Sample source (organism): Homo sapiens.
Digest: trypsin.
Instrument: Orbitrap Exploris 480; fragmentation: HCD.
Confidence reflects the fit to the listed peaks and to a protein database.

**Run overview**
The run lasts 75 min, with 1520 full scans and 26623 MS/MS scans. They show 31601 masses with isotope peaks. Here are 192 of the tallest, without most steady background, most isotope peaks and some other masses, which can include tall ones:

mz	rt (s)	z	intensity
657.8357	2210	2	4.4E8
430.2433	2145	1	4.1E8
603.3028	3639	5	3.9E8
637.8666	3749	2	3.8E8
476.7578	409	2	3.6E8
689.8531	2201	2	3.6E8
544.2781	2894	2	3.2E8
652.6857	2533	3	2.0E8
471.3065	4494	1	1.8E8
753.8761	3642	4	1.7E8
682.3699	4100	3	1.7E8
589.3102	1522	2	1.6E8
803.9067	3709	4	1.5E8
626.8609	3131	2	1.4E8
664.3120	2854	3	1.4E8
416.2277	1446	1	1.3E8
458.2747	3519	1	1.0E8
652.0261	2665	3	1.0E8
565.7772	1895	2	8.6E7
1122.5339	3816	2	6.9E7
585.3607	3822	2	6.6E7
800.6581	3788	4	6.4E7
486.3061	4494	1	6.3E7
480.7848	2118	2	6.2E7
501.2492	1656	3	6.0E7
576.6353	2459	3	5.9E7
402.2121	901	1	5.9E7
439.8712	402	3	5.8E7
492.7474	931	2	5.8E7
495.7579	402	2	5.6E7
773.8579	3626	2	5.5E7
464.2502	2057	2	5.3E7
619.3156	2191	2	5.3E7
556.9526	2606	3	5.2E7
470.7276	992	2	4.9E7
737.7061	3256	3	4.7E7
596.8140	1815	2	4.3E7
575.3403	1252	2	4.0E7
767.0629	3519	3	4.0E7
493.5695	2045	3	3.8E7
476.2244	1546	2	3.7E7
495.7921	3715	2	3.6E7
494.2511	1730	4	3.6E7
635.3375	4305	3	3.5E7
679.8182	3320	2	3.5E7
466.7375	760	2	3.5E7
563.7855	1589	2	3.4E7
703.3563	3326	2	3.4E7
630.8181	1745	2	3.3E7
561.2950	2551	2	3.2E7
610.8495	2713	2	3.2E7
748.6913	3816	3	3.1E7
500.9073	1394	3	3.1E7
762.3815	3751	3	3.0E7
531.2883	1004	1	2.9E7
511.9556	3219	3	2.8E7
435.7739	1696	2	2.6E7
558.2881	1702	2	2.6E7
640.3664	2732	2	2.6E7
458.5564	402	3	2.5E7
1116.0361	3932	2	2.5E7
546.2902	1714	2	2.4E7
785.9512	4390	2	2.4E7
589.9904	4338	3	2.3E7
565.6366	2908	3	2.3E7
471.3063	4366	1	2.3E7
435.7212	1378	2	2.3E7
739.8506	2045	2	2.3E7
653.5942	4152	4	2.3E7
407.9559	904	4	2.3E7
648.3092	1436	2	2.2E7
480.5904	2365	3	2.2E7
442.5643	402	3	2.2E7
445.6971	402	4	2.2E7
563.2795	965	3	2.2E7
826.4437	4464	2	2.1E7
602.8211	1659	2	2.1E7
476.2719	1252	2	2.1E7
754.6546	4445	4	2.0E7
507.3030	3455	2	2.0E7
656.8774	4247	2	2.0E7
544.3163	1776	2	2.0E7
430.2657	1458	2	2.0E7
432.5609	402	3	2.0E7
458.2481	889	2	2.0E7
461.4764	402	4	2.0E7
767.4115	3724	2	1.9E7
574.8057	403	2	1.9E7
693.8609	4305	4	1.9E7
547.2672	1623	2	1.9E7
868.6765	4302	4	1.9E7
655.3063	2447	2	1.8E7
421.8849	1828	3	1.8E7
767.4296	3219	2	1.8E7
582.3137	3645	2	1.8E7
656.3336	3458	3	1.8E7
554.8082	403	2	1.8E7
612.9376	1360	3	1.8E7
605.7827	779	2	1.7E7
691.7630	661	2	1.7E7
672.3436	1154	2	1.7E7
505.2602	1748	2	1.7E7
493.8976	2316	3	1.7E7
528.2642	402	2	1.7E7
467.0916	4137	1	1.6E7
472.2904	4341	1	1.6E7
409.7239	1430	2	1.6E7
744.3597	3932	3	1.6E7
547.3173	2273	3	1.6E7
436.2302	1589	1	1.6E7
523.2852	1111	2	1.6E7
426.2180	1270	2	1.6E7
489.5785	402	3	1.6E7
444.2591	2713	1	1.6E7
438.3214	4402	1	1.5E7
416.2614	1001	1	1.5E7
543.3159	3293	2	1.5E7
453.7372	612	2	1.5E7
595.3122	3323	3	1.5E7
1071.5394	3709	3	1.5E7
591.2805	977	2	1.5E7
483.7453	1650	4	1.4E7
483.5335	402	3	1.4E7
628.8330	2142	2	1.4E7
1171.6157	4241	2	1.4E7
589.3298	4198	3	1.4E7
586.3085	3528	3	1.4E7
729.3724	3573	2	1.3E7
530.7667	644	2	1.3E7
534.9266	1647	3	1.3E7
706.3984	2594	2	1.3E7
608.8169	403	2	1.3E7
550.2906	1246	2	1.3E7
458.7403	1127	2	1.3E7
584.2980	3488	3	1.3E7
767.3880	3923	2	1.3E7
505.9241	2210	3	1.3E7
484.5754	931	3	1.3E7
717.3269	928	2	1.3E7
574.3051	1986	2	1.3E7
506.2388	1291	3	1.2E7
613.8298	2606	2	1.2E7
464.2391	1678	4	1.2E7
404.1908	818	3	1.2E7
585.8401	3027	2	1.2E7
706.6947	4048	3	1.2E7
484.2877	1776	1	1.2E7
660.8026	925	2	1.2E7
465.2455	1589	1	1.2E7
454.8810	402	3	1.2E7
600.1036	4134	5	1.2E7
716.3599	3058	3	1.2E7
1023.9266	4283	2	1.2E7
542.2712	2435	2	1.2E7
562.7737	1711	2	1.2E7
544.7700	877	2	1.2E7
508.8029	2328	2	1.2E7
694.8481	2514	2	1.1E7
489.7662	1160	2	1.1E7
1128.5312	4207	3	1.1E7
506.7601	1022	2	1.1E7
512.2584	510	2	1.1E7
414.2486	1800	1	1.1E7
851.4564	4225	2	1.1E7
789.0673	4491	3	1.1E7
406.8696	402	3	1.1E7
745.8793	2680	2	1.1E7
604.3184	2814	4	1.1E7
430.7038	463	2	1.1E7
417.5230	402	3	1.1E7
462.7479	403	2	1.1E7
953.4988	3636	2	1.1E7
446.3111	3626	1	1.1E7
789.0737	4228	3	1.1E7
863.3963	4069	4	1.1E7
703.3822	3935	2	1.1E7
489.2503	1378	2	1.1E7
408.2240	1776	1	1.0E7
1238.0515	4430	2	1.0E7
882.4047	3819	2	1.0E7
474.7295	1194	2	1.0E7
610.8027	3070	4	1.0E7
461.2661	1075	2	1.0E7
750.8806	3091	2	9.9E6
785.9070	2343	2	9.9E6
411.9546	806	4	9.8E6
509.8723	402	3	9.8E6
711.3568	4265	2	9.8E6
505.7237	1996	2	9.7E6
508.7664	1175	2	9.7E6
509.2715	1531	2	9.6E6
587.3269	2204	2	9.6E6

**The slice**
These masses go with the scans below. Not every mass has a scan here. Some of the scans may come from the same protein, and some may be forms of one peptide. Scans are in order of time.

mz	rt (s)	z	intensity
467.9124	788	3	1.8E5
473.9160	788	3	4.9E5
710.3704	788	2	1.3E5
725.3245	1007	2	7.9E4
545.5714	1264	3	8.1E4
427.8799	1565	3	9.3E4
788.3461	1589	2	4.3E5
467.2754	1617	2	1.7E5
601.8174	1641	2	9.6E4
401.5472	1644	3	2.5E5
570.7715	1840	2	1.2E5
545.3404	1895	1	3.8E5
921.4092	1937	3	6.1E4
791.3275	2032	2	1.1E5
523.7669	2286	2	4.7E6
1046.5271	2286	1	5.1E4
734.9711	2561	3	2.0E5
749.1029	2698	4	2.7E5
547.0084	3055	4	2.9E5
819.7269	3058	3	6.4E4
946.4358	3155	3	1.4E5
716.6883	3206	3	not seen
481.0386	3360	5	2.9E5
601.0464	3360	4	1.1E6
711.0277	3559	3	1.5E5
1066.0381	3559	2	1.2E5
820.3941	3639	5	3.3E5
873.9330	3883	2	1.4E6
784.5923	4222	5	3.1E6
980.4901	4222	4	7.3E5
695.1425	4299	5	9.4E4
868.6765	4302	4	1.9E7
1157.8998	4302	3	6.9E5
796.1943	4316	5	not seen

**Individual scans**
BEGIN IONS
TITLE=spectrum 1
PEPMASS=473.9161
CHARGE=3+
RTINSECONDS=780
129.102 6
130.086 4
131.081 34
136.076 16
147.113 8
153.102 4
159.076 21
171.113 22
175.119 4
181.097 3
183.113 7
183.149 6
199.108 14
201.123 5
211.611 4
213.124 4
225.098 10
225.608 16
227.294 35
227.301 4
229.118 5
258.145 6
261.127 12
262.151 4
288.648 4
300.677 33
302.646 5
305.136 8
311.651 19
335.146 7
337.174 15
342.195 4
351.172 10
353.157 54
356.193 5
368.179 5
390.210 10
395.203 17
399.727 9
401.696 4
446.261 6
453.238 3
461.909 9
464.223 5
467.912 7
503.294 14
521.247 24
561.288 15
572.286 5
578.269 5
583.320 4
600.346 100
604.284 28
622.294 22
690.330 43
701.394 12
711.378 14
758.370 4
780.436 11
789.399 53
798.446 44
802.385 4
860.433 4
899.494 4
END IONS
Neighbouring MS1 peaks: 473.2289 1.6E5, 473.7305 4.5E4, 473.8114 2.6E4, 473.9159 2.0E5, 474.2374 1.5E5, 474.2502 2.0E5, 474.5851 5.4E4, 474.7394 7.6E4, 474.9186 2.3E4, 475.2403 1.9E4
Peaks accounted for:
mz,ion
175.119,y1 +R
262.151,y2 +S
390.210,y3 +Q
503.294,y4 +L
600.346,y5 +P
300.677,y5++
701.394,y6 +T
798.446,y7 +P
399.727,y7++
899.494,y8 +T
225.098,b2 +HS
353.157,b3 +Q
225.608,b4++ +P
521.247,b5 +A
261.127,b5++
622.294,b6 +T
311.651,b6++
583.320,y5-NH3
342.195,y6-H2O++
780.436,y7-H2O
335.146,b3-H2O
604.284,b6-H2O
302.646,b6-H2O++
351.172,b7-H2O++
802.385,b8-H2O
401.696,b8-H2O++
467.912,p-H2O+++
171.113,internal TP-CO
181.097,internal TP-H2O
199.108,internal TP
Candidates, best first:
#1 HSQPATPTPLQSR - 0.99
Source protein: PDZ and LIM domain protein 7 (PDLIM7, Q9NR12)

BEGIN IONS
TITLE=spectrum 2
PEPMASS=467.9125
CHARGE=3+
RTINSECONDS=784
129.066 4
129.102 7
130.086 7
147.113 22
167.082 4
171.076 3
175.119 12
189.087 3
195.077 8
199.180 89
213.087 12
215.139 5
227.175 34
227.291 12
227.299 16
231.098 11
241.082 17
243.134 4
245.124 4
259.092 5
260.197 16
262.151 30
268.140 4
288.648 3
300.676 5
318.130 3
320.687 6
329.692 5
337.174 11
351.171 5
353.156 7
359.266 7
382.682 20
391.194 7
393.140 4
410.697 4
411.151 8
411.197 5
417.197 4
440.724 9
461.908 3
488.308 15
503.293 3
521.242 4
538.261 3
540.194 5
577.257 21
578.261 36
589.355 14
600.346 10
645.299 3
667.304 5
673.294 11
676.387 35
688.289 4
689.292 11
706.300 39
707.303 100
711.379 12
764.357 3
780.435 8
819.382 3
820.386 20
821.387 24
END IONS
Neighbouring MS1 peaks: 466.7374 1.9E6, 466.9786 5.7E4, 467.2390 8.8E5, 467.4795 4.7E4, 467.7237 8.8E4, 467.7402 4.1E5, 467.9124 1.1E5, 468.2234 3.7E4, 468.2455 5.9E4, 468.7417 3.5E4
Peaks accounted for:
mz,ion
175.119,y1 +R
262.151,y2 +S
503.293,y4 +LQ
600.346,y5 +P
300.676,y5++
353.156,b3 +HSQ
521.242,b5 +PA
351.171,b7++ +T[Dehydrated]P
245.124,y2-NH3
780.435,y7-H2O
461.908,p-H2O+++
Candidates, best first:
#1 HSQPAT[Dehydrated]PTPLQSR - 0.20
#2 HSQPATPT[Dehydrated]PLQSR - 0.15
Source protein: PDZ and LIM domain protein 7 (PDLIM7, Q9NR12), if the peptide is right

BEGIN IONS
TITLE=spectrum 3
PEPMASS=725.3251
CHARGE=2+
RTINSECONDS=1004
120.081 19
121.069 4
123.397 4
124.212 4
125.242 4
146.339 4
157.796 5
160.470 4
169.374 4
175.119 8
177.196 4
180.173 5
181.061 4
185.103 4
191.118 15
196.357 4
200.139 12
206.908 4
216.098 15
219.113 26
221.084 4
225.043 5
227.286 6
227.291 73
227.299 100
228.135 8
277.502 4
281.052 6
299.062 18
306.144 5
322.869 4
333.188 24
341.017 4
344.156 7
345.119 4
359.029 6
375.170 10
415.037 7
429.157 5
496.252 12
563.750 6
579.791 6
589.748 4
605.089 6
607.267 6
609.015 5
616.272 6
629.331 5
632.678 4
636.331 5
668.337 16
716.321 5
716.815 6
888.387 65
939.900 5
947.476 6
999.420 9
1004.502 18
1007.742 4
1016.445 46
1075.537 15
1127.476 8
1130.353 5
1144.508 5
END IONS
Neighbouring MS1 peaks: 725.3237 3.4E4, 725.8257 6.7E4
Peaks accounted for:
mz,ion
175.119,y1 +R
333.188,y3 +GT
496.252,y4 +Y
668.337,y6 +TA
888.387,y8 +GM[Dioxidation]
1016.445,y9 +Q
1144.508,y10 +Q
616.272,y11++ +S
219.113,b2 +FA
306.144,b3 +S
999.420,y9-NH3
1127.476,y10-NH3
563.750,y10-H2O++
607.267,y11-H2O++
191.118,a2
716.321,p-H2O++
716.815,p-NH3++
344.156,internal SQQ
120.081,Imm-F
Candidates, best first:
#1 FASQQGM[Dioxidation]TAYGTR - 0.90
Source protein: Calponin-1 (CNN1, P51911)

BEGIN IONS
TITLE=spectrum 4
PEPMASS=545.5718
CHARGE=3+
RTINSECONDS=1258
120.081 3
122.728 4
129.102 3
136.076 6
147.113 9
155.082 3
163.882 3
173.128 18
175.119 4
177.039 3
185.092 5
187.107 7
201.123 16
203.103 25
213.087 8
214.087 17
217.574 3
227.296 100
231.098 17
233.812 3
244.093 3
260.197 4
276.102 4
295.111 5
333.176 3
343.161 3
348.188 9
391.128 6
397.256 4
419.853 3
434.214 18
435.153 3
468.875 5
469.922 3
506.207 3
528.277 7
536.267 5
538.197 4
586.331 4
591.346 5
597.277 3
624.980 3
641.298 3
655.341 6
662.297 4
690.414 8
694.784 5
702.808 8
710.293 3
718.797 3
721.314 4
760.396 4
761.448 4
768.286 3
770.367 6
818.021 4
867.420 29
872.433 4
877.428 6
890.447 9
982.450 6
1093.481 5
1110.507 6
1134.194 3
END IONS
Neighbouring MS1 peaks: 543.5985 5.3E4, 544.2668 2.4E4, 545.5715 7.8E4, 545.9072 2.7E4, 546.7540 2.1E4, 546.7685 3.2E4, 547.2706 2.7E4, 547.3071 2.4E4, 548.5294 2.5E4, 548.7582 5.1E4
Peaks accounted for:
mz,ion
147.113,y1 +K
260.197,y2 +L
397.256,y3 +H
655.341,y5 +EE
770.367,y6 +D
867.420,y7 +P
434.214,y7++
982.450,y8 +D
1110.507,y9 +Q
419.853,y10+++ +M[Oxidation]
702.808,y11++ +F
468.875,y11+++
231.098,b2 +TE
768.286,b6
129.102,y1-H2O
1093.481,y9-NH3
213.087,b2-H2O
203.103,a2
391.128,internal M[Oxidation]QD
538.197,internal FM[Oxidation]QD
721.314,internal PDEEHL
120.081,Imm-F
Candidates, best first:
#1 TEFM[Oxidation]QDPDEEHLK - 0.99
Source protein: PDZ and LIM domain protein 7 (PDLIM7, Q9NR12)

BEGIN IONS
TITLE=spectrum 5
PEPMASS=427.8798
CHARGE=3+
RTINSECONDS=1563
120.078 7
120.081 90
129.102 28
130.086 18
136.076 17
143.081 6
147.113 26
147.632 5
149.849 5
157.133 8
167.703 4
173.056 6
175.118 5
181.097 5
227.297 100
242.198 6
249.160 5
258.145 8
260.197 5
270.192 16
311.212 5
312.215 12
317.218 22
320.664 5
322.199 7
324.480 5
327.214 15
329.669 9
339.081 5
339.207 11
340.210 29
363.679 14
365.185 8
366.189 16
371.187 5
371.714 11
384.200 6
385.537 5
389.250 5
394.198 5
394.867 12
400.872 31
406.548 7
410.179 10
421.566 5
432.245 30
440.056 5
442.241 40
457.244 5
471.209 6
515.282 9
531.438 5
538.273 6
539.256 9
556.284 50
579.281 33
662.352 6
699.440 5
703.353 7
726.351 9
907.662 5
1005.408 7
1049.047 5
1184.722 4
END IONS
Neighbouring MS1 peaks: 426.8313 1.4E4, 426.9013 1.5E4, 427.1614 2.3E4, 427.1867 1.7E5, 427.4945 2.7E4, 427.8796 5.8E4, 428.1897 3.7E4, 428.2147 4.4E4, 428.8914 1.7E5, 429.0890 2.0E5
Peaks accounted for:
mz,ion
147.113,y1 +K
260.197,y2 +L
317.218,y3 +G
432.245,y4 +D
579.281,y5 +M[Oxidation]
726.351,y6 +F
363.679,y6++
270.192,b2 +RI
327.214,b3 +G
442.241,b4 +N[Deamidated]
556.284,b5 +N
703.353,b6 +F
129.102,y1-H2O
130.086,y1-NH3
515.282,y5-CH4SO
662.352,y6-CH4SO
538.273,b5-H2O
539.256,b5-NH3
1005.408,b9-NH3
242.198,a2
406.548,p-CH4SO+++
173.056,internal GN[Deamidated]
120.081,Imm-F
Candidates, best first:
#1 RIGN[Deamidated]NFM[Oxidation]DGLK - 0.95
Source protein: Calponin-1 (CNN1, P51911)

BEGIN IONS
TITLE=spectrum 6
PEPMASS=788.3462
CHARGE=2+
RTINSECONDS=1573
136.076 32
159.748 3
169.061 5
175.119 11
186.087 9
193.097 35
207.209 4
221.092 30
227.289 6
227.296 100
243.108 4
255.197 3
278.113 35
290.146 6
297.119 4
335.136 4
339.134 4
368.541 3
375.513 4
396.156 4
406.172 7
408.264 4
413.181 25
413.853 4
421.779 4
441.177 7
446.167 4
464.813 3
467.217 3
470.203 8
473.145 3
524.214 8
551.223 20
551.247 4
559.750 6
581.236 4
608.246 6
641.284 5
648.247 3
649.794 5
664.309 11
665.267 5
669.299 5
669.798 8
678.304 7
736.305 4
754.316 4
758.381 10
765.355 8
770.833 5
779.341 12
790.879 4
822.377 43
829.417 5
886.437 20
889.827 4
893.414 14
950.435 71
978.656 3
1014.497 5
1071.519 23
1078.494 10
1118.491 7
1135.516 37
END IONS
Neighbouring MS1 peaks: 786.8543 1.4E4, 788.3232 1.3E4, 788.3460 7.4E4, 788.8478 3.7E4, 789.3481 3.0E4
Peaks accounted for:
mz,ion
175.119,y1 +R
290.146,y2 +D
551.223,y4 +NM[Oxidation]
664.309,y5 +L
765.355,y6 +T
822.377,y7 +G
893.414,y8 +A
950.435,y9 +G
1078.494,y10 +Q
1135.516,y11 +G
649.794,y12++ +Y
678.304,y13++ +G
221.092,b2 +GY
278.113,b3 +G
441.177,b4 +Y
754.316,b8
758.381,y7-CH4SO
829.417,y8-CH4SO
886.437,y9-CH4SO
1014.497,y10-CH4SO
1071.519,y11-CH4SO
1118.491,y11-NH3
559.750,y11-NH3++
641.284,y12-NH3++
669.299,y13-H2O++
608.246,b6-H2O
665.267,b7-H2O
736.305,b8-H2O
193.097,a2
413.181,a4
779.341,p-H2O++
186.087,internal GQ
243.108,internal GQG
406.172,internal GYGQ
136.076,Imm-Y
669.798,y13-H2O++ isotope
Candidates, best first:
#1 GYGYGQGAGTLNM[Oxidation]DR - 0.99
Source protein: Cysteine and glycine-rich protein 2 (CSRP2, Q16527)

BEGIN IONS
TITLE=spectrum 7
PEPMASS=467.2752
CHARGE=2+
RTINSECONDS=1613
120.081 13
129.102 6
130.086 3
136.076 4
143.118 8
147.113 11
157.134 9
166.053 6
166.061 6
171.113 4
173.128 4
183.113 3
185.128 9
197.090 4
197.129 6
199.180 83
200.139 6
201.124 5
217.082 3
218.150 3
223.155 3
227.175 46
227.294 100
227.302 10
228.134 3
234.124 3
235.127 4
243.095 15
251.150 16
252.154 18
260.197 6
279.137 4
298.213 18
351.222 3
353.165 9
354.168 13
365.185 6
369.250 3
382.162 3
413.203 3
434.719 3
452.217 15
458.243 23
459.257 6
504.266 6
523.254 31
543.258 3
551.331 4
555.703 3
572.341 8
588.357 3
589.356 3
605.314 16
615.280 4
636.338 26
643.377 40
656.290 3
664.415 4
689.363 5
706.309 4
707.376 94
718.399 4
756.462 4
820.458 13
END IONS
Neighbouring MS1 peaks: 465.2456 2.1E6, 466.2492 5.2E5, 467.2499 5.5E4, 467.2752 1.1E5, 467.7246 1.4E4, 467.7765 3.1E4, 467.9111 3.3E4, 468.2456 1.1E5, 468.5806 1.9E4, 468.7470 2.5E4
Peaks accounted for:
mz,ion
147.113,y1 +K
218.150,y2 +A
365.185,y3 +M[Oxidation]
452.217,y4 +S
523.254,y5 +A
636.338,y6 +L
707.376,y7 +A
820.458,y8 +L
227.175,b2 +LL
298.213,b3 +A
129.102,y1-H2O
130.086,y1-NH3
200.139,y2-H2O
201.124,y2-NH3
459.257,y5-CH4SO
572.341,y6-CH4SO
643.377,y7-CH4SO
689.363,y7-H2O
756.462,y8-CH4SO
199.180,a2
157.134,internal LA-CO
185.128,internal LA
369.250,internal LALA
Candidates, best first:
#1 LLALASM[Oxidation]AK - 0.99
Source protein: Calponin-1 (CNN1, P51911)

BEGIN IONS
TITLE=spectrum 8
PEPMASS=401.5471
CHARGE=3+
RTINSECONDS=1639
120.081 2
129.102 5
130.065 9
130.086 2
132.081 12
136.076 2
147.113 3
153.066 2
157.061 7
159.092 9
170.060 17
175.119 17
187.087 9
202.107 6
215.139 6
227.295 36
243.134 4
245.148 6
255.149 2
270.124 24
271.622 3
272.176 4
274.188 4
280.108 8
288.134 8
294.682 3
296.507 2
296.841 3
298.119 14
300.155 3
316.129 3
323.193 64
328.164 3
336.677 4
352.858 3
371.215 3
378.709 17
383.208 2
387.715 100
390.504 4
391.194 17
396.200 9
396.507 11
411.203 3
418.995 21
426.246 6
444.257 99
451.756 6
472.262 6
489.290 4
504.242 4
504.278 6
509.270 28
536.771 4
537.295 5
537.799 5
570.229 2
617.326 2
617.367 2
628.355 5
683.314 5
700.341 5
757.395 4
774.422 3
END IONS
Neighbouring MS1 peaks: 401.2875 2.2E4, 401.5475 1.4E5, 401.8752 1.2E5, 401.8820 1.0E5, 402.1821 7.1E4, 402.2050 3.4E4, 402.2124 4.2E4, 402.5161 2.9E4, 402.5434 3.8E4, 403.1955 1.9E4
Peaks accounted for:
mz,ion
175.119,y1 +R
489.290,y4 +TGR
245.148,y4++
294.682,y5++ +V
323.193,y6++ +G
774.422,y7 +E
387.715,y7++
444.257,y8++ +I
296.507,y8+++
537.295,y9++ +W
316.129,b2 +EW
371.215,y3-NH3
472.262,y4-NH3
628.355,y6-NH3
757.395,y7-NH3
378.709,y7-H2O++
298.119,b2-H2O
411.203,b3-H2O
288.134,a2
215.139,internal IE-CO
243.134,internal IE
300.155,internal IEG
159.092,Imm-W
537.799,y9++ isotope
Candidates, best first:
#1 EWIEGVTGRR - 0.99
Source protein: Calponin-1 (CNN1, P51911)

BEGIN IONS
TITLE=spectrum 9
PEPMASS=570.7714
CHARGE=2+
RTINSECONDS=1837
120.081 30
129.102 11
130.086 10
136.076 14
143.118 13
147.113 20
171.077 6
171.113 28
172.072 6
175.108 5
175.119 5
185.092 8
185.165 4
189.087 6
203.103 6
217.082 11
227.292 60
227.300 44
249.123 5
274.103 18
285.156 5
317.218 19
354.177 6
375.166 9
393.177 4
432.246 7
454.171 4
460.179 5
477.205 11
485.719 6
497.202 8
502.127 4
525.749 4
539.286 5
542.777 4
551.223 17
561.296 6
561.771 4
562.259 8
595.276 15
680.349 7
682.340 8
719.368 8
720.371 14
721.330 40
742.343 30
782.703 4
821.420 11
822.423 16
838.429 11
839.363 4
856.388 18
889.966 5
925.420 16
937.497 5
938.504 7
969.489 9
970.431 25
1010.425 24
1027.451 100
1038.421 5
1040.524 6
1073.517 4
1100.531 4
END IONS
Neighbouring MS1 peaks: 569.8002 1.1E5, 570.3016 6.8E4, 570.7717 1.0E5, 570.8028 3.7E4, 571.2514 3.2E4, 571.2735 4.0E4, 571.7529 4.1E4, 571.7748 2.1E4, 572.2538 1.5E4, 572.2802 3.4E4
Relative to scan 5, this peptide measures about 141.09 Da lighter. The peaks in common include scan 5's y1, y3 and y4.
Peaks accounted for:
mz,ion
147.113,y1 +K
317.218,y3 +GL
432.246,y4 +D
595.276,y5 +M[Dioxidation]
742.343,y6 +F
856.388,y7 +N
970.431,y8 +N
485.719,y8++
1027.451,y9 +G
171.113,b2 +IG
285.156,b3 +N
129.102,y1-H2O
130.086,y1-NH3
839.363,y7-NH3
477.205,y8-NH3++
1010.425,y9-NH3
143.118,a2
561.771,p-H2O++
562.259,p-NH3++
172.072,internal GN
120.081,Imm-F
Candidates, best first:
#1 IGNNFM[Dioxidation]DGLK - 0.90
Source protein: Calponin-1 (CNN1, P51911)

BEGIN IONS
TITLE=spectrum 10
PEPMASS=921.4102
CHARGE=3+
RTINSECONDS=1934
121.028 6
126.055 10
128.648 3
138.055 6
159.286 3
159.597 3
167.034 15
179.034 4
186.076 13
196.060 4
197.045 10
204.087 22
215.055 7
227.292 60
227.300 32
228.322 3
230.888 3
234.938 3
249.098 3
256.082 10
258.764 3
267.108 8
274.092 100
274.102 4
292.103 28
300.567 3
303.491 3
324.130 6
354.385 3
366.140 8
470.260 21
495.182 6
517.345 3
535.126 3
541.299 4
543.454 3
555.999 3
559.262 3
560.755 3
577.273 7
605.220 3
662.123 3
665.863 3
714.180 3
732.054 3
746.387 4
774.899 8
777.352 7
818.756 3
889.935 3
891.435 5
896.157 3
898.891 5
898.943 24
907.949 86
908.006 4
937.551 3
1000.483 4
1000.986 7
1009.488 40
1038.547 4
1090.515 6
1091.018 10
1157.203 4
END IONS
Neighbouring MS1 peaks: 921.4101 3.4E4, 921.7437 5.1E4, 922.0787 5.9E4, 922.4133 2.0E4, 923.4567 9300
Peaks accounted for: no ion series assigned
Candidates, best first: not identified

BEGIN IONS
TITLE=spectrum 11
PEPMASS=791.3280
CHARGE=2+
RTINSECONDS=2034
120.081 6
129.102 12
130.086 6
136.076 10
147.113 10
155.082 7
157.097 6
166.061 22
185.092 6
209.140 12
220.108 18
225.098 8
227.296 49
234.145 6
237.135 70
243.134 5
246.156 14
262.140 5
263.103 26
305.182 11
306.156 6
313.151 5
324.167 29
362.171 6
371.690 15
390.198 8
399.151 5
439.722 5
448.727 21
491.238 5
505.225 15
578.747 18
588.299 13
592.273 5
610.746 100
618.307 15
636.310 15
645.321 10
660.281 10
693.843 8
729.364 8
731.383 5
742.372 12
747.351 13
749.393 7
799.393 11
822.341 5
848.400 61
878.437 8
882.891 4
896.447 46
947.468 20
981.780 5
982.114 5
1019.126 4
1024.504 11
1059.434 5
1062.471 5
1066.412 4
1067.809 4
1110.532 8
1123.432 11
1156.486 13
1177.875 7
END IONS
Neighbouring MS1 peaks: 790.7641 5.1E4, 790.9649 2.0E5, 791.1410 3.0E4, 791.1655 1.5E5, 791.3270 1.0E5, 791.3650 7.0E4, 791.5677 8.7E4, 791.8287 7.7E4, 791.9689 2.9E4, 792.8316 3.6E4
Peaks accounted for:
mz,ion
246.156,y2 +AR
822.341,y7
1066.412,y9 +DE
1123.432,y10 +G
610.746,y11++ +P
660.281,y12++ +V
263.103,b2 +FD
362.171,b3 +V
1059.434,y10-CH4SO
1156.486,y11-CH4SO
578.747,y11-CH4SO++
399.151,internal PGDE
120.081,Imm-F
Candidates, best first:
#1 FDVPGDENAEM[Oxidation]DAR - 0.90
Source protein: Ras GTPase-activating-like protein IQGAP1 (IQGAP1, P46940)

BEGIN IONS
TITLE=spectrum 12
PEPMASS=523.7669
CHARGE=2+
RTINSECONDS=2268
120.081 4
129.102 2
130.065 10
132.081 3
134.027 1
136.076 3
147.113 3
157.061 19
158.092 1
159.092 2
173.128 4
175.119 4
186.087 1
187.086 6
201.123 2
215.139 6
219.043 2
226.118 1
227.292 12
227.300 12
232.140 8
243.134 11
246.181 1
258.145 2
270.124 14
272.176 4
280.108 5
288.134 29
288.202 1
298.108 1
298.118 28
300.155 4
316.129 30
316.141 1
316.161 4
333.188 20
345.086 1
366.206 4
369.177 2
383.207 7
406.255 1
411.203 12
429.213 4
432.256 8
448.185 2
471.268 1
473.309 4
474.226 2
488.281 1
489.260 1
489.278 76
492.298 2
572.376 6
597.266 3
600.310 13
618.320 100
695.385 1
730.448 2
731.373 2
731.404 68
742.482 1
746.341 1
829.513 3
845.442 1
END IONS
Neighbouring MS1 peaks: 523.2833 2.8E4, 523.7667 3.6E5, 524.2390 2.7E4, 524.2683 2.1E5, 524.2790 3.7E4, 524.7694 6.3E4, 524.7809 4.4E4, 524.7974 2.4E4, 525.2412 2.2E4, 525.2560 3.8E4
Compared with scan 8, the neutral mass is about 156.10 Da lighter. Shared peaks include that scan's b2 and y1. Moved by the same mass, divided by the ion's charge: that scan's y4 to 333.188 (y3 here), y7 to 618.320 (y6 here), y8++ to 366.206 (y7++ here).
Peaks accounted for:
mz,ion
175.119,y1 +R
232.140,y2 +G
333.188,y3 +T
432.256,y4 +V
489.278,y5 +G
618.320,y6 +E
731.404,y7 +I
366.206,y7++
316.129,b2 +EW
429.213,b3 +I
158.092,y1-NH3
316.161,y3-NH3
471.268,y5-H2O
600.310,y6-H2O
298.118,b2-H2O
411.203,b3-H2O
597.266,b5-H2O
288.134,a2
173.128,internal VT-CO
201.123,internal VT
215.139,internal IE-CO
243.134,internal IE
258.145,internal GVT
300.155,internal IEG
159.092,Imm-W
Candidates, best first:
#1 EWIEGVTGR - 0.99
Source protein: Calponin-1 (CNN1, P51911)

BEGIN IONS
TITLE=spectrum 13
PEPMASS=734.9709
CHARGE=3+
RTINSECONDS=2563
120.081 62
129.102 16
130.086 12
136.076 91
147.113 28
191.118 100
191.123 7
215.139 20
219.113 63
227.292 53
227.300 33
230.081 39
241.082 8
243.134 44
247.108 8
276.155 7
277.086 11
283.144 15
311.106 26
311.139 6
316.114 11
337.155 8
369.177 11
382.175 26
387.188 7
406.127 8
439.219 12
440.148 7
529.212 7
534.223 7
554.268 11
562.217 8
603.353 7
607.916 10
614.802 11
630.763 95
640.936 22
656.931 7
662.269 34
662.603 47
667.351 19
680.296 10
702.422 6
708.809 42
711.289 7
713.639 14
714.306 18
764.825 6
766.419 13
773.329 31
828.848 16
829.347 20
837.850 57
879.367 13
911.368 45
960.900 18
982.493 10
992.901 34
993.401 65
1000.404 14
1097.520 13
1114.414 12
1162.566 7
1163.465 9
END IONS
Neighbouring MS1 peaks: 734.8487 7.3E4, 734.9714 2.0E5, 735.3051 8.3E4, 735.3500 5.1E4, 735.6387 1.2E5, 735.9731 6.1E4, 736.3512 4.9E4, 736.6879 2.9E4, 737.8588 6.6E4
Peaks accounted for: no ion series assigned
Candidates, best first: unidentified

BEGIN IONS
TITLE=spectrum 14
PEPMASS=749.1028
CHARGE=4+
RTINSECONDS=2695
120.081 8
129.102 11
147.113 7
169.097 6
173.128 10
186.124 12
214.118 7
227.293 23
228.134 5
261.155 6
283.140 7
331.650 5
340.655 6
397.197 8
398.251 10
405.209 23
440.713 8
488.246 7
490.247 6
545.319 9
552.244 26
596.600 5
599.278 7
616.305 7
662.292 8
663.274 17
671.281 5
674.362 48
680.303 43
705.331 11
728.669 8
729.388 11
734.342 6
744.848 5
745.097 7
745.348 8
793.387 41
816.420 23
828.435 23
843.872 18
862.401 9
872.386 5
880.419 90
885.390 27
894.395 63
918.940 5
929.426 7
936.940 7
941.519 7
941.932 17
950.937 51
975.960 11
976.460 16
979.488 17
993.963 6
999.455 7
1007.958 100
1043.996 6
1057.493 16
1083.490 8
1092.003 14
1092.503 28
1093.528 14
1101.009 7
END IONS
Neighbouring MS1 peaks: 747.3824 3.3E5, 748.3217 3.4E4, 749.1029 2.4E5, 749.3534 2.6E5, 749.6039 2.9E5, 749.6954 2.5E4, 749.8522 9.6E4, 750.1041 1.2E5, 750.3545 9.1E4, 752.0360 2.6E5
Peaks accounted for:
mz,ion
147.113,y1 +K
261.155,y2 +N
405.209,y4 +GS
552.244,y5 +M[Oxidation]
680.303,y6 +Q
340.655,y6++
793.387,y7 +L
397.197,y7++
880.419,y8 +S
440.713,y8++
979.488,y9 +V
490.247,y9++
1093.528,y10 +N
1083.490,y19++
398.251,b3 +RQI
545.319,b4 +F
674.362,b5 +E
828.435,b7 +PG
941.519,b8 +L
843.872,b14++
894.395,b15++ +T
596.600,b15+++
950.937,b16++ +L
1007.958,b17++ +N
1057.493,b18++ +V
705.331,b18+++
1101.009,b19++ +S
734.342,b19+++
129.102,y1-H2O
488.246,y5-CH4SO
616.305,y6-CH4SO
662.292,y6-H2O
663.274,y6-NH3
331.650,y6-H2O++
729.388,y7-CH4SO
816.420,y8-CH4SO
862.401,y8-H2O
885.390,b15-H2O++
941.932,b16-H2O++
1092.003,b19-H2O++
1092.503,b19-NH3++
744.848,p-NH3++++
186.124,internal NV-CO
214.118,internal NV
228.134,internal LN
120.081,Imm-F
745.097,p-NH3++++ isotope
745.348,p-NH3++++ 2nd isotope
Candidates, best first:
#1 RQIFEPGLGM[Oxidation]EHC[Carbamidomethyl]DTLNVSLQM[Oxidation]GSNK - 0.99
Source protein: Calponin-1 (CNN1, P51911)

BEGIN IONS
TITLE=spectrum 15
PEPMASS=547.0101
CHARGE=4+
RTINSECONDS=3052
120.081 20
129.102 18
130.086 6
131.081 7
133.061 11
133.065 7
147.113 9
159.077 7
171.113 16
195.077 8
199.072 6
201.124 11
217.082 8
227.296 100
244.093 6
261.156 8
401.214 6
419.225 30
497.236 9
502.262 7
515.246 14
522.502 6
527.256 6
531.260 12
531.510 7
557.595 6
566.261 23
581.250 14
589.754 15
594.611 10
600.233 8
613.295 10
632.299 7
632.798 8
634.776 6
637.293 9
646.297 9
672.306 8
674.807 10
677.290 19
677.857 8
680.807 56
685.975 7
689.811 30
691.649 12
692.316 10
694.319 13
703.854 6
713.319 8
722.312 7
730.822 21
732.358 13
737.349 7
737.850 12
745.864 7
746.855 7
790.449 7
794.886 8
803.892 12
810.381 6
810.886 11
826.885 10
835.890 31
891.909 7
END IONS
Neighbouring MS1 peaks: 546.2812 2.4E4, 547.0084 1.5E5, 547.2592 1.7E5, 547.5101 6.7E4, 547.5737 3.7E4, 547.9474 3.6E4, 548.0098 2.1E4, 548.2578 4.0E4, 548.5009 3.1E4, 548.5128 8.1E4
Peaks accounted for:
mz,ion
147.113,y1 +K
261.156,y2 +N
131.081,y2++
419.225,y4 +GT
566.261,y5 +M[Oxidation]
694.319,y6 +Q
730.822,y13++
835.890,y15++ +PL
171.113,b2 +LG
515.246,b5 +TDQ
129.102,y1-H2O
130.086,y1-NH3
401.214,y4-H2O
502.262,y5-CH4SO
677.290,y6-NH3
722.312,y13-NH3++
803.892,y15-CH4SO++
826.885,y15-H2O++
497.236,b5-H2O
Candidates, best first:
#1 LGTDQPLDQATISLQM[Oxidation]GTNK + a potassium ion in place of a proton (+37.956 Da) (site open) - 0.40
Source protein: Calponin-1 (CNN1, P51911), if the peptide is right

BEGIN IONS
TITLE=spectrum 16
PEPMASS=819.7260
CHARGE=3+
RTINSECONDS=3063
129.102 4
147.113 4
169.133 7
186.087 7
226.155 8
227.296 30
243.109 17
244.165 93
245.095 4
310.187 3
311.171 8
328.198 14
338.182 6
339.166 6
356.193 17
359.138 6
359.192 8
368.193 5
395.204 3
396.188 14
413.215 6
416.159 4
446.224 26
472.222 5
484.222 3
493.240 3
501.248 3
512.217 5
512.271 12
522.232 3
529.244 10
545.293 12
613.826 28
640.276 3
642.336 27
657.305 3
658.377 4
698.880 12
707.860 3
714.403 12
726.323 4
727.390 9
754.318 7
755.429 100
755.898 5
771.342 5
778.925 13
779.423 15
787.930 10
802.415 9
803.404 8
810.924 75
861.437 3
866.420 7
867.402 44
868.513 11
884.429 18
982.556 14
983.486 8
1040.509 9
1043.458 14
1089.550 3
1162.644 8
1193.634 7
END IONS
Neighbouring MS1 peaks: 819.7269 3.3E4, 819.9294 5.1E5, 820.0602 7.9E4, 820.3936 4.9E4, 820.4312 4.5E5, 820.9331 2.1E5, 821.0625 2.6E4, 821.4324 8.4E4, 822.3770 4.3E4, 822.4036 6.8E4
Peaks accounted for:
mz,ion
147.113,y1 +K
714.403,y6
861.437,y7 +M[Oxidation]
1089.550,y9 +EV
707.860,y12++ +PVE
1043.458,b8
522.232,b8++
129.102,y1-H2O
Candidates, best first:
#1 VWAHYEEQPVEEVM[Oxidation]PVLEEK - 0.90
Source protein: Staphylococcal nuclease domain-containing protein 1 (SND1, Q7KZF4)

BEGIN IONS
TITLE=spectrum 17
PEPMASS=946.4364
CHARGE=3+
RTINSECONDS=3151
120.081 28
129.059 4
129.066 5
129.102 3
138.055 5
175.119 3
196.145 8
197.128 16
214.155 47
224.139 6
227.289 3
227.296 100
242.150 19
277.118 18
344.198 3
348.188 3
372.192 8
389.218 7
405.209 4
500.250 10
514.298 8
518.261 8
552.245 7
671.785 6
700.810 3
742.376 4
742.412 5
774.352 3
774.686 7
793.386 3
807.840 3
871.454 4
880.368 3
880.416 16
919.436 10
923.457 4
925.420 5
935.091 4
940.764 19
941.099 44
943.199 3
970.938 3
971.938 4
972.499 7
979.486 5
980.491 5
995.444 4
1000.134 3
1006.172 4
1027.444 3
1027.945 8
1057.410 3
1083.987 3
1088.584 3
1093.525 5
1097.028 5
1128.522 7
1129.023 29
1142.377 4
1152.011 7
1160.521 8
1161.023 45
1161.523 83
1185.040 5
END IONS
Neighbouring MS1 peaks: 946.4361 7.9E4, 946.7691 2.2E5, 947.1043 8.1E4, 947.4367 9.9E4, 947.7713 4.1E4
Relative to scan 14, this peptide measures about 156.09 Da lighter. Shared peaks include that scan's y4, y5, y7, y8, y9 and y10. Shifted by that mass: that scan's b3 to 242.150 (b2 here), b4 to 389.218 (b3 here), b5 to 518.261 (b4 here).
Peaks accounted for:
mz,ion
348.188,y3 +SNK
405.209,y4 +G
552.245,y5 +M[Oxidation]
793.386,y7 +LQ
880.416,y8 +S
979.486,y9 +V
1093.525,y10 +N
1160.521,y21++
242.150,b2 +QI
389.218,b3 +F
518.261,b4 +E
129.102,y1-H2O
1128.522,y21-CH4SO++
1152.011,y21-NH3++
224.139,b2-H2O
372.192,b3-NH3
500.250,b4-H2O
214.155,a2
940.764,p-NH3+++
120.081,Imm-F
941.099,p-NH3+++ isotope
980.491,y9 isotope
Candidates, best first:
#1 QIFEPGLGM[Oxidation]EHC[Carbamidomethyl]DTLNVSLQM[Oxidation]GSNK - 0.90
Source protein: Calponin-1 (CNN1, P51911)

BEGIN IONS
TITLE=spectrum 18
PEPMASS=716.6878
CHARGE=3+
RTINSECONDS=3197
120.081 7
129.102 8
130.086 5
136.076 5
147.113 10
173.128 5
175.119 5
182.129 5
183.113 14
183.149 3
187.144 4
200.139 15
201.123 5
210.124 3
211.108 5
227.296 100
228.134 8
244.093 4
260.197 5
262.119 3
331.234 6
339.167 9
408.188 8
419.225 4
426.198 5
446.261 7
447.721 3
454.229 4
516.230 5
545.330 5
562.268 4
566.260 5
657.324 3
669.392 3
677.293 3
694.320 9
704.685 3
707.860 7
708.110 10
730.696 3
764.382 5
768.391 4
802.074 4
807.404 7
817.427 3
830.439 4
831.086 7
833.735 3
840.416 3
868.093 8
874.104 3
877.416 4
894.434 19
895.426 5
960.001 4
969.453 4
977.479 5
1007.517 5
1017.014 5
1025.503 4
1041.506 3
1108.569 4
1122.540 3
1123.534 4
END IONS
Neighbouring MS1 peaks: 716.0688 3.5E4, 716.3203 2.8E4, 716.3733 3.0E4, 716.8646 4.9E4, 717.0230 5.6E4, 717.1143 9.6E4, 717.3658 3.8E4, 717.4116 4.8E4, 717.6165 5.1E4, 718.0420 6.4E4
Peaks accounted for:
mz,ion
147.113,y1 +K
419.225,y4 +GTN
566.260,y5 +M[Oxidation]
694.320,y6 +Q
807.404,y7 +L
894.434,y8 +S
447.721,y8++
1007.517,y9 +I
1108.569,y10 +T
768.391,y14++
516.230,b5
969.453,b9
129.102,y1-H2O
130.086,y1-NH3
677.293,y6-NH3
830.439,y8-CH4SO
877.416,y8-NH3
1123.534,b11-H2O
454.229,internal PLDQ
Candidates, best first:
#1 LGTDQ[Deamidated]PLDQATISLQM[Oxidation]GTNK - 0.90
Source protein: Calponin-1 (CNN1, P51911)

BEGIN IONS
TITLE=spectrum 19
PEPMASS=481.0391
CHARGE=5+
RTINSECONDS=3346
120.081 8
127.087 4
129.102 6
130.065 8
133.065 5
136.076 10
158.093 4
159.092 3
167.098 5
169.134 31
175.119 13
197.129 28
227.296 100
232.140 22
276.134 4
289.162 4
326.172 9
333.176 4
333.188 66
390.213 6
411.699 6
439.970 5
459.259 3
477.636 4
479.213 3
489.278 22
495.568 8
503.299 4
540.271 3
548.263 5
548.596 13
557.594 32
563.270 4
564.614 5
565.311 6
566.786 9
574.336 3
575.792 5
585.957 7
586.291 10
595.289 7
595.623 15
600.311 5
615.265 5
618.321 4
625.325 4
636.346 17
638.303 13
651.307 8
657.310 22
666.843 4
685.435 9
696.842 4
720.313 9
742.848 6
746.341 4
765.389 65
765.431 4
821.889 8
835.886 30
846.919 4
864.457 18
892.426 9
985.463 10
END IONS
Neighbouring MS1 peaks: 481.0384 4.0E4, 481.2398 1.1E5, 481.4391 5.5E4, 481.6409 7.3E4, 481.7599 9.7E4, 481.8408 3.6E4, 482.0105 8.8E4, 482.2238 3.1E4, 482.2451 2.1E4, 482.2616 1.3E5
Against scan 12, the neutral mass is about 1354.64 Da heavier. The peaks in common include that scan's y1, y2, y3, y5 and y6.
Peaks accounted for:
mz,ion
175.119,y1 +R
232.140,y2 +G
333.188,y3 +T
167.098,y3++
489.278,y5 +GV
618.321,y6 +E
479.213,b7++
742.848,b11++
495.568,b11+++
835.886,b12++ +W
557.594,b12+++
892.426,b13++ +I
595.289,b13+++
638.303,b14+++ +E
985.463,b15++ +G
657.310,b15+++
158.093,y1-NH3
600.311,y6-H2O
477.636,p-NH3^5
136.076,Imm-Y
159.092,Imm-W
595.623,b13+++ isotope
Candidates, best first:
#1 YDHQREQELREWIEGVTGR - 0.99
Source protein: Calponin-1 (CNN1, P51911)

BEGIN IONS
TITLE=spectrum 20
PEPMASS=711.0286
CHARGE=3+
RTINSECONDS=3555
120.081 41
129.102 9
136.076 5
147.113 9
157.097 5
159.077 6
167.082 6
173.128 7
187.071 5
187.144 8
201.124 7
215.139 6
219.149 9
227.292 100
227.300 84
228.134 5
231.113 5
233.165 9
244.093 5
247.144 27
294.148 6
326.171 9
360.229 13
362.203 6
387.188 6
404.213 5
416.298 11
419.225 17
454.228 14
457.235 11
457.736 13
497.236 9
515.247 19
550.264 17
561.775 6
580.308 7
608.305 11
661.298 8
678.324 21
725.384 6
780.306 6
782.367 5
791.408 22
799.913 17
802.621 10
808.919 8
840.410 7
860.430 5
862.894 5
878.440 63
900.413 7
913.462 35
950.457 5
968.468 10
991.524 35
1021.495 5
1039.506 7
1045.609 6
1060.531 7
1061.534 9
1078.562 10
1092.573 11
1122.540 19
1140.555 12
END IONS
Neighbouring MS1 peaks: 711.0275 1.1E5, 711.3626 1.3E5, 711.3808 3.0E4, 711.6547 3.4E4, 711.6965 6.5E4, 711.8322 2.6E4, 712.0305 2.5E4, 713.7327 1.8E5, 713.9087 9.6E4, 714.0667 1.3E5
Peaks accounted for:
mz,ion
147.113,y1 +K
362.203,y3 +TN
419.225,y4 +G
550.264,y5 +M
678.324,y6 +Q
791.408,y7 +L
878.440,y8 +S
991.524,y9 +I
1092.573,y10 +T
808.919,y15++
387.188,b4
515.247,b5 +Q
725.384,b7 +PL
840.410,b8 +D
968.468,b9 +Q
1039.506,b10 +A
1140.555,b11 +T
129.102,y1-H2O
661.298,y6-NH3
860.430,y8-H2O
799.913,y15-H2O++
497.236,b5-H2O
950.457,b9-H2O
1021.495,b10-H2O
1122.540,b11-H2O
326.171,internal PLD
454.228,internal DQPL
Candidates, best first:
#1 LGTDQPLDQATISLQMGTNK - 0.99
Source protein: Calponin-1 (CNN1, P51911)

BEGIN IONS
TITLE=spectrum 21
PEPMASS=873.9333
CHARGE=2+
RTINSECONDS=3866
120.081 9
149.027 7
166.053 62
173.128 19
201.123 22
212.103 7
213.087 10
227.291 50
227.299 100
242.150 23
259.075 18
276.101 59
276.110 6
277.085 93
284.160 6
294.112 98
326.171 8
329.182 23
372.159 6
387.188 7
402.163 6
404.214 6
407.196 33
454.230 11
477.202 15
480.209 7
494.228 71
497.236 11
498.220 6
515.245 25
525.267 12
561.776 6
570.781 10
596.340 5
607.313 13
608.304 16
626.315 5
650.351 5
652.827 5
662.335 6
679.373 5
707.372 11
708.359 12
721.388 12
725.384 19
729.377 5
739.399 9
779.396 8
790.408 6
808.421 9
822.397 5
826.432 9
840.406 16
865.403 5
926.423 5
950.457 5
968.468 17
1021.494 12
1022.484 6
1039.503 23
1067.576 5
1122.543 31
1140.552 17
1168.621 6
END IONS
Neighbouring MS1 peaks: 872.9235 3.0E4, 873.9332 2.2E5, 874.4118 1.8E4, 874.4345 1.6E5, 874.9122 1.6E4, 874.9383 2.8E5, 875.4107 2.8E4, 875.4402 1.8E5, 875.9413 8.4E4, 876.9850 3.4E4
Against scan 20, the neutral mass is about 384.21 Da lighter. The peaks in common include scan 20's b4, b5, b7, b8, b9, b10 and b11. Moved by the same mass: that scan's y5 to 166.053 (y1 here), y6 to 294.112 (y2 here), y7 to 407.196 (y3 here), y8 to 494.228 (y4 here), y9 to 607.313 (y5 here).
Peaks accounted for:
mz,ion
166.053,y1 +M[Oxidation]
294.112,y2 +Q
407.196,y3 +L
494.228,y4 +S
607.313,y5 +I
708.359,y6 +T
779.396,y7 +A
1022.484,y9 +DQ
387.188,b4
515.245,b5 +Q
725.384,b7 +PL
840.406,b8 +D
968.468,b9 +Q
1039.503,b10 +A
1140.552,b11 +T
276.101,y2-H2O
277.085,y2-NH3
477.202,y4-NH3
1168.621,y11-CH4SO
497.236,b5-H2O
498.220,b5-NH3
707.372,b7-H2O
822.397,b8-H2O
950.457,b9-H2O
1021.494,b10-H2O
1122.543,b11-H2O
173.128,internal IS-CO
201.123,internal IS
242.150,internal LQ
326.171,internal PLD
329.182,internal SLQ
402.163,internal GTDQ
454.230,internal DQPL
525.267,internal PLDQA
626.315,internal PLDQAT
Candidates, best first:
#1 LGTDQPLDQATISLQM[Oxidation] - 0.99
Source protein: Calponin-1 (CNN1, P51911)

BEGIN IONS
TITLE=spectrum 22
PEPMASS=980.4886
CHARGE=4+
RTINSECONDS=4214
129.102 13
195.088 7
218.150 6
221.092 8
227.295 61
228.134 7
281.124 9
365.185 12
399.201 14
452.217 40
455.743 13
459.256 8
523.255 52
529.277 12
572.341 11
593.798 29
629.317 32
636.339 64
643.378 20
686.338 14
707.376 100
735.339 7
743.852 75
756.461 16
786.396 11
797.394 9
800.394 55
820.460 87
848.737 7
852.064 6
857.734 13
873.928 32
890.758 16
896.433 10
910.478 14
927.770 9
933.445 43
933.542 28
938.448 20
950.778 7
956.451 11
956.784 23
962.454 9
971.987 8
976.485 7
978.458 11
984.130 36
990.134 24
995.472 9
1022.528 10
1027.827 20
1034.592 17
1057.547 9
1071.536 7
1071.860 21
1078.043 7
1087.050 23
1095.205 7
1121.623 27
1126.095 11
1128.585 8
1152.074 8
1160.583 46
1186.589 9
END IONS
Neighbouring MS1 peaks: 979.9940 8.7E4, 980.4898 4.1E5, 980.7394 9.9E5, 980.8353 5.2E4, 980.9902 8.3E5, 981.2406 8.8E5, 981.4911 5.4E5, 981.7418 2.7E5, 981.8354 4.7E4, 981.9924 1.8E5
Compared with scan 7, this peptide measures about 2985.39 Da heavier. The peaks in common include that scan's y2, y3, y4, y5, y6, y7 and y8.
Peaks accounted for:
mz,ion
218.150,y2 +AK
365.185,y3 +M[Oxidation]
452.217,y4 +S
523.255,y5 +A
636.339,y6 +L
707.376,y7 +A
820.460,y8 +L
933.542,y9 +L
1034.592,y10 +T
1121.623,y11 +S
1022.528,y19++
1087.050,y20++ +E
1160.583,y21++ +F
221.092,b2 +YG
797.394,b7
399.201,b7++
910.478,b8 +I
455.743,b8++
1057.547,b9 +F
529.277,b9++
1186.589,b10 +E
593.798,b10++
629.317,b11++ +A
686.338,b12++ +N
743.852,b13++ +D
800.394,b14++ +L
873.928,b15++ +F
938.448,b16++ +E
995.472,b17++ +N
857.734,b22+++
890.758,b23+++ +V
933.445,b24+++ +Q
962.454,b25+++ +S
1071.536,b28+++ +TLL
1095.205,b29+++ +A
129.102,y1-H2O
459.256,y5-CH4SO
572.341,y6-CH4SO
643.378,y7-CH4SO
756.461,y8-CH4SO
1078.043,y20-H2O++
1128.585,y21-CH4SO++
1152.074,y21-NH3++
735.339,b13-NH3++
228.134,internal QV
Candidates, best first:
#1 YGVKPHDIFEANDLFENTNHTQVQSTLLALASM[Oxidation]AK - 0.99
Source protein: Calponin-1 (CNN1, P51911)

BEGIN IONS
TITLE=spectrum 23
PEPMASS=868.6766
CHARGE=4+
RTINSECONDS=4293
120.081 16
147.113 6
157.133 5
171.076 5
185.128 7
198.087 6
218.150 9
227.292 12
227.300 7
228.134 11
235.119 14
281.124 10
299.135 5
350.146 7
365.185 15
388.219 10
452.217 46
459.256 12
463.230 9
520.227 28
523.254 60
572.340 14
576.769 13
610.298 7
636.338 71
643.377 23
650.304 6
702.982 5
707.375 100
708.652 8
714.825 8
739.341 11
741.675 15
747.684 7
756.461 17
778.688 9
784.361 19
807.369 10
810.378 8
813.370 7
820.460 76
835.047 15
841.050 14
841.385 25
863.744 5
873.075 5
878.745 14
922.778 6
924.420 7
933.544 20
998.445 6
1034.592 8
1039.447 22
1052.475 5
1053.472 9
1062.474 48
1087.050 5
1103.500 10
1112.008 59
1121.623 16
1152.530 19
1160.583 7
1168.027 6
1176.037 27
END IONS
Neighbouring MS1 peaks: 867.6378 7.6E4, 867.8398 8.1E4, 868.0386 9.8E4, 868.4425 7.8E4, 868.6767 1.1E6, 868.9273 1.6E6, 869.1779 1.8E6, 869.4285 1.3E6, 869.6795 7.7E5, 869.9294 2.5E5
Relative to scan 22, this peptide measures about 447.25 Da lighter. The peaks in common include that scan's y6, y7, y8, y9, y10, y11, y20++ and y21++. Moved by the same mass, divided by the ion's charge: scan 22's b7 to 350.146 (b3 here), b8 to 463.230 (b4 here), b9 to 610.298 (b5 here), b10 to 739.341 (b6 here), b13++ to 520.227 (b9++ here).
Peaks accounted for:
mz,ion
147.113,y1 +K
218.150,y2 +A
365.185,y3 +M[Oxidation]
452.217,y4 +S
523.254,y5 +A
636.338,y6 +L
707.375,y7 +A
820.460,y8 +L
933.544,y9 +L
1034.592,y10 +T
1121.623,y11 +S
1087.050,y20++
1160.583,y21++ +F
235.119,b2 +PH
350.146,b3 +D
463.230,b4 +I
610.298,b5 +F
739.341,b6 +E
810.378,b7 +A
924.420,b8 +N
1039.447,b9 +D
520.227,b9++
1152.530,b10 +L
576.769,b10++
650.304,b11++ +F
714.825,b12++ +E
998.445,b17++
1062.474,b18++ +Q
708.652,b18+++
1112.008,b19++ +V
741.675,b19+++
1176.037,b20++ +Q
784.361,b20+++
813.370,b21+++ +S
388.219,y4-CH4SO
459.256,y5-CH4SO
572.340,y6-CH4SO
643.377,y7-CH4SO
756.461,y8-CH4SO
1053.472,b18-H2O++
1103.500,b19-NH3++
157.133,internal LA-CO
185.128,internal LA
228.134,internal QV
120.081,Imm-F
Candidates, best first:
#1 PHDIFEANDLFENTNHTQVQSTLLALASM[Oxidation]AK - 0.99
Source protein: Calponin-1 (CNN1, P51911)

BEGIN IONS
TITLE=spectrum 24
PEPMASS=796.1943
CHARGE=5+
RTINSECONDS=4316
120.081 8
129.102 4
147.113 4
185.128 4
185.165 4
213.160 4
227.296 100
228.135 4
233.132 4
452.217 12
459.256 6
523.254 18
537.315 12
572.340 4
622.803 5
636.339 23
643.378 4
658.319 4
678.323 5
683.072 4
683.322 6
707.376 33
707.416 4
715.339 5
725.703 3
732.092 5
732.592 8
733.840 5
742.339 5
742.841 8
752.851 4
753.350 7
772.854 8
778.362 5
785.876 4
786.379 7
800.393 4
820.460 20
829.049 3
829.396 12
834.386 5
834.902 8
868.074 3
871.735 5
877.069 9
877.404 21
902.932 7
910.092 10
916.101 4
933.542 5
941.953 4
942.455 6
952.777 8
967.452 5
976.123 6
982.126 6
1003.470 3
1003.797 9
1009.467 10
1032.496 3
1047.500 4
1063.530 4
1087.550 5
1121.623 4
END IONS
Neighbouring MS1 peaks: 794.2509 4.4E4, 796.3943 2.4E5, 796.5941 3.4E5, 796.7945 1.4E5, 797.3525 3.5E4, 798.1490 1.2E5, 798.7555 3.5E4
Compared with scan 22, the neutral mass is about 58.01 Da heavier. Recurring here: that scan's y4, y5, y6, y7, y8, y9 and y11. Moved by the same mass, divided by the ion's charge: scan 22's b10++ to 622.803, b11++ to 658.319, b12++ to 715.339, b13++ to 772.854, b14++ to 829.396.
Peaks accounted for:
mz,ion
147.113,y1 +K
452.217,y4 +SM[Oxidation]A
523.254,y5 +A
636.339,y6 +L
707.376,y7 +A
820.460,y8 +L
933.542,y9 +L
1121.623,y11 +ST
622.803,b10++
658.319,b11++ +A
715.339,b12++ +N
772.854,b13++ +D
829.396,b14++ +L
902.932,b15++ +F
967.452,b16++ +E
683.322,b17+++ +N
834.386,b21+++
877.069,b22+++ +Q
910.092,b23+++ +V
952.777,b24+++ +Q
129.102,y1-H2O
459.256,y5-CH4SO
572.340,y6-CH4SO
643.378,y7-CH4SO
120.081,Imm-F
877.404,b22+++ isotope
Candidates, best first:
#1 YGVK[Carboxymethyl]PHDIFEANDLFENTNHTQVQSTLLALASM[Oxidation]AK - 0.65
Source protein: Calponin-1 (CNN1, P51911), if the peptide is right

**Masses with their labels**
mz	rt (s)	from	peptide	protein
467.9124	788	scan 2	HSQPAT[Dehydrated]PTPLQSR (only a guess)	PDLIM7, if the peptide is right
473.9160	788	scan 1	HSQPATPTPLQSR	PDLIM7
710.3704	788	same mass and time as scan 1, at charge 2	HSQPATPTPLQSR	PDLIM7
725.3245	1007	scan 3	FASQQGM[Dioxidation]TAYGTR	CNN1
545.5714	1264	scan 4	TEFM[Oxidation]QDPDEEHLK	PDLIM7
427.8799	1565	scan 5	RIGN[Deamidated]NFM[Oxidation]DGLK	CNN1
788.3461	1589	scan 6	GYGYGQGAGTLNM[Oxidation]DR	CSRP2
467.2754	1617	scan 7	LLALASM[Oxidation]AK	CNN1
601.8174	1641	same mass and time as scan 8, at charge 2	EWIEGVTGRR	CNN1
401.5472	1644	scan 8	EWIEGVTGRR	CNN1
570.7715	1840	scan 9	IGNNFM[Dioxidation]DGLK	CNN1
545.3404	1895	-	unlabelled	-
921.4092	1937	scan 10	unlabelled	-
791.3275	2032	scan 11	FDVPGDENAEM[Oxidation]DAR	IQGAP1
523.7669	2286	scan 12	EWIEGVTGR	CNN1
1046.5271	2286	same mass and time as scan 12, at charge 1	EWIEGVTGR	CNN1
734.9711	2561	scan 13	unlabelled	-
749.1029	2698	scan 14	RQIFEPGLGM[Oxidation]EHC[Carbamidomethyl]DTLNVSLQM[Oxidation]GSNK	CNN1
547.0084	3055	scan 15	LGTDQPLDQATISLQM[Oxidation]GTNK and a potassium ion in place of a proton (+37.956 Da), position not fixed by the fragments (only a guess)	CNN1, if the peptide is right
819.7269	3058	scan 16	VWAHYEEQPVEEVM[Oxidation]PVLEEK	SND1
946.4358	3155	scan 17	QIFEPGLGM[Oxidation]EHC[Carbamidomethyl]DTLNVSLQM[Oxidation]GSNK	CNN1
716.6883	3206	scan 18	LGTDQ[Deamidated]PLDQATISLQM[Oxidation]GTNK	CNN1
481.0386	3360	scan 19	YDHQREQELREWIEGVTGR	CNN1
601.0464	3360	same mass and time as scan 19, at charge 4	YDHQREQELREWIEGVTGR	CNN1
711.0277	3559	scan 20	LGTDQPLDQATISLQMGTNK	CNN1
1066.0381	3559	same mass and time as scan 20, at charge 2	LGTDQPLDQATISLQMGTNK	CNN1
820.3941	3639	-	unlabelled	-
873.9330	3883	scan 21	LGTDQPLDQATISLQM[Oxidation]	CNN1
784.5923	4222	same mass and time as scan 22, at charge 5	YGVKPHDIFEANDLFENTNHTQVQSTLLALASM[Oxidation]AK	CNN1
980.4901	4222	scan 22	YGVKPHDIFEANDLFENTNHTQVQSTLLALASM[Oxidation]AK	CNN1
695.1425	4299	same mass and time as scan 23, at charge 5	PHDIFEANDLFENTNHTQVQSTLLALASM[Oxidation]AK	CNN1
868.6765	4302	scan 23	PHDIFEANDLFENTNHTQVQSTLLALASM[Oxidation]AK	CNN1
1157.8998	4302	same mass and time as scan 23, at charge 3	PHDIFEANDLFENTNHTQVQSTLLALASM[Oxidation]AK	CNN1
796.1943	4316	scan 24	YGVK[Carboxymethyl]PHDIFEANDLFENTNHTQVQSTLLALASM[Oxidation]AK (uncertain)	CNN1, if the peptide is right

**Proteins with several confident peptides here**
- Scans 1 and 4: 2 peptides of PDZ and LIM domain protein 7 (PDLIM7, Q9NR12). These scans cover residues 176-188 and 246-258 of its 457 residues. Scan 2 may belong here too.
- Scans 3, 5, 7, 8, 9, 12, 14, 17, 18, 19, 20, 21, 22 and 23: 13 peptides of Calponin-1 (CNN1, P51911). These scans cover residues 26-55, 98-132, 173-185, 193-212 and 226-251 of its 297 residues. Scans 15 and 24 may belong here too.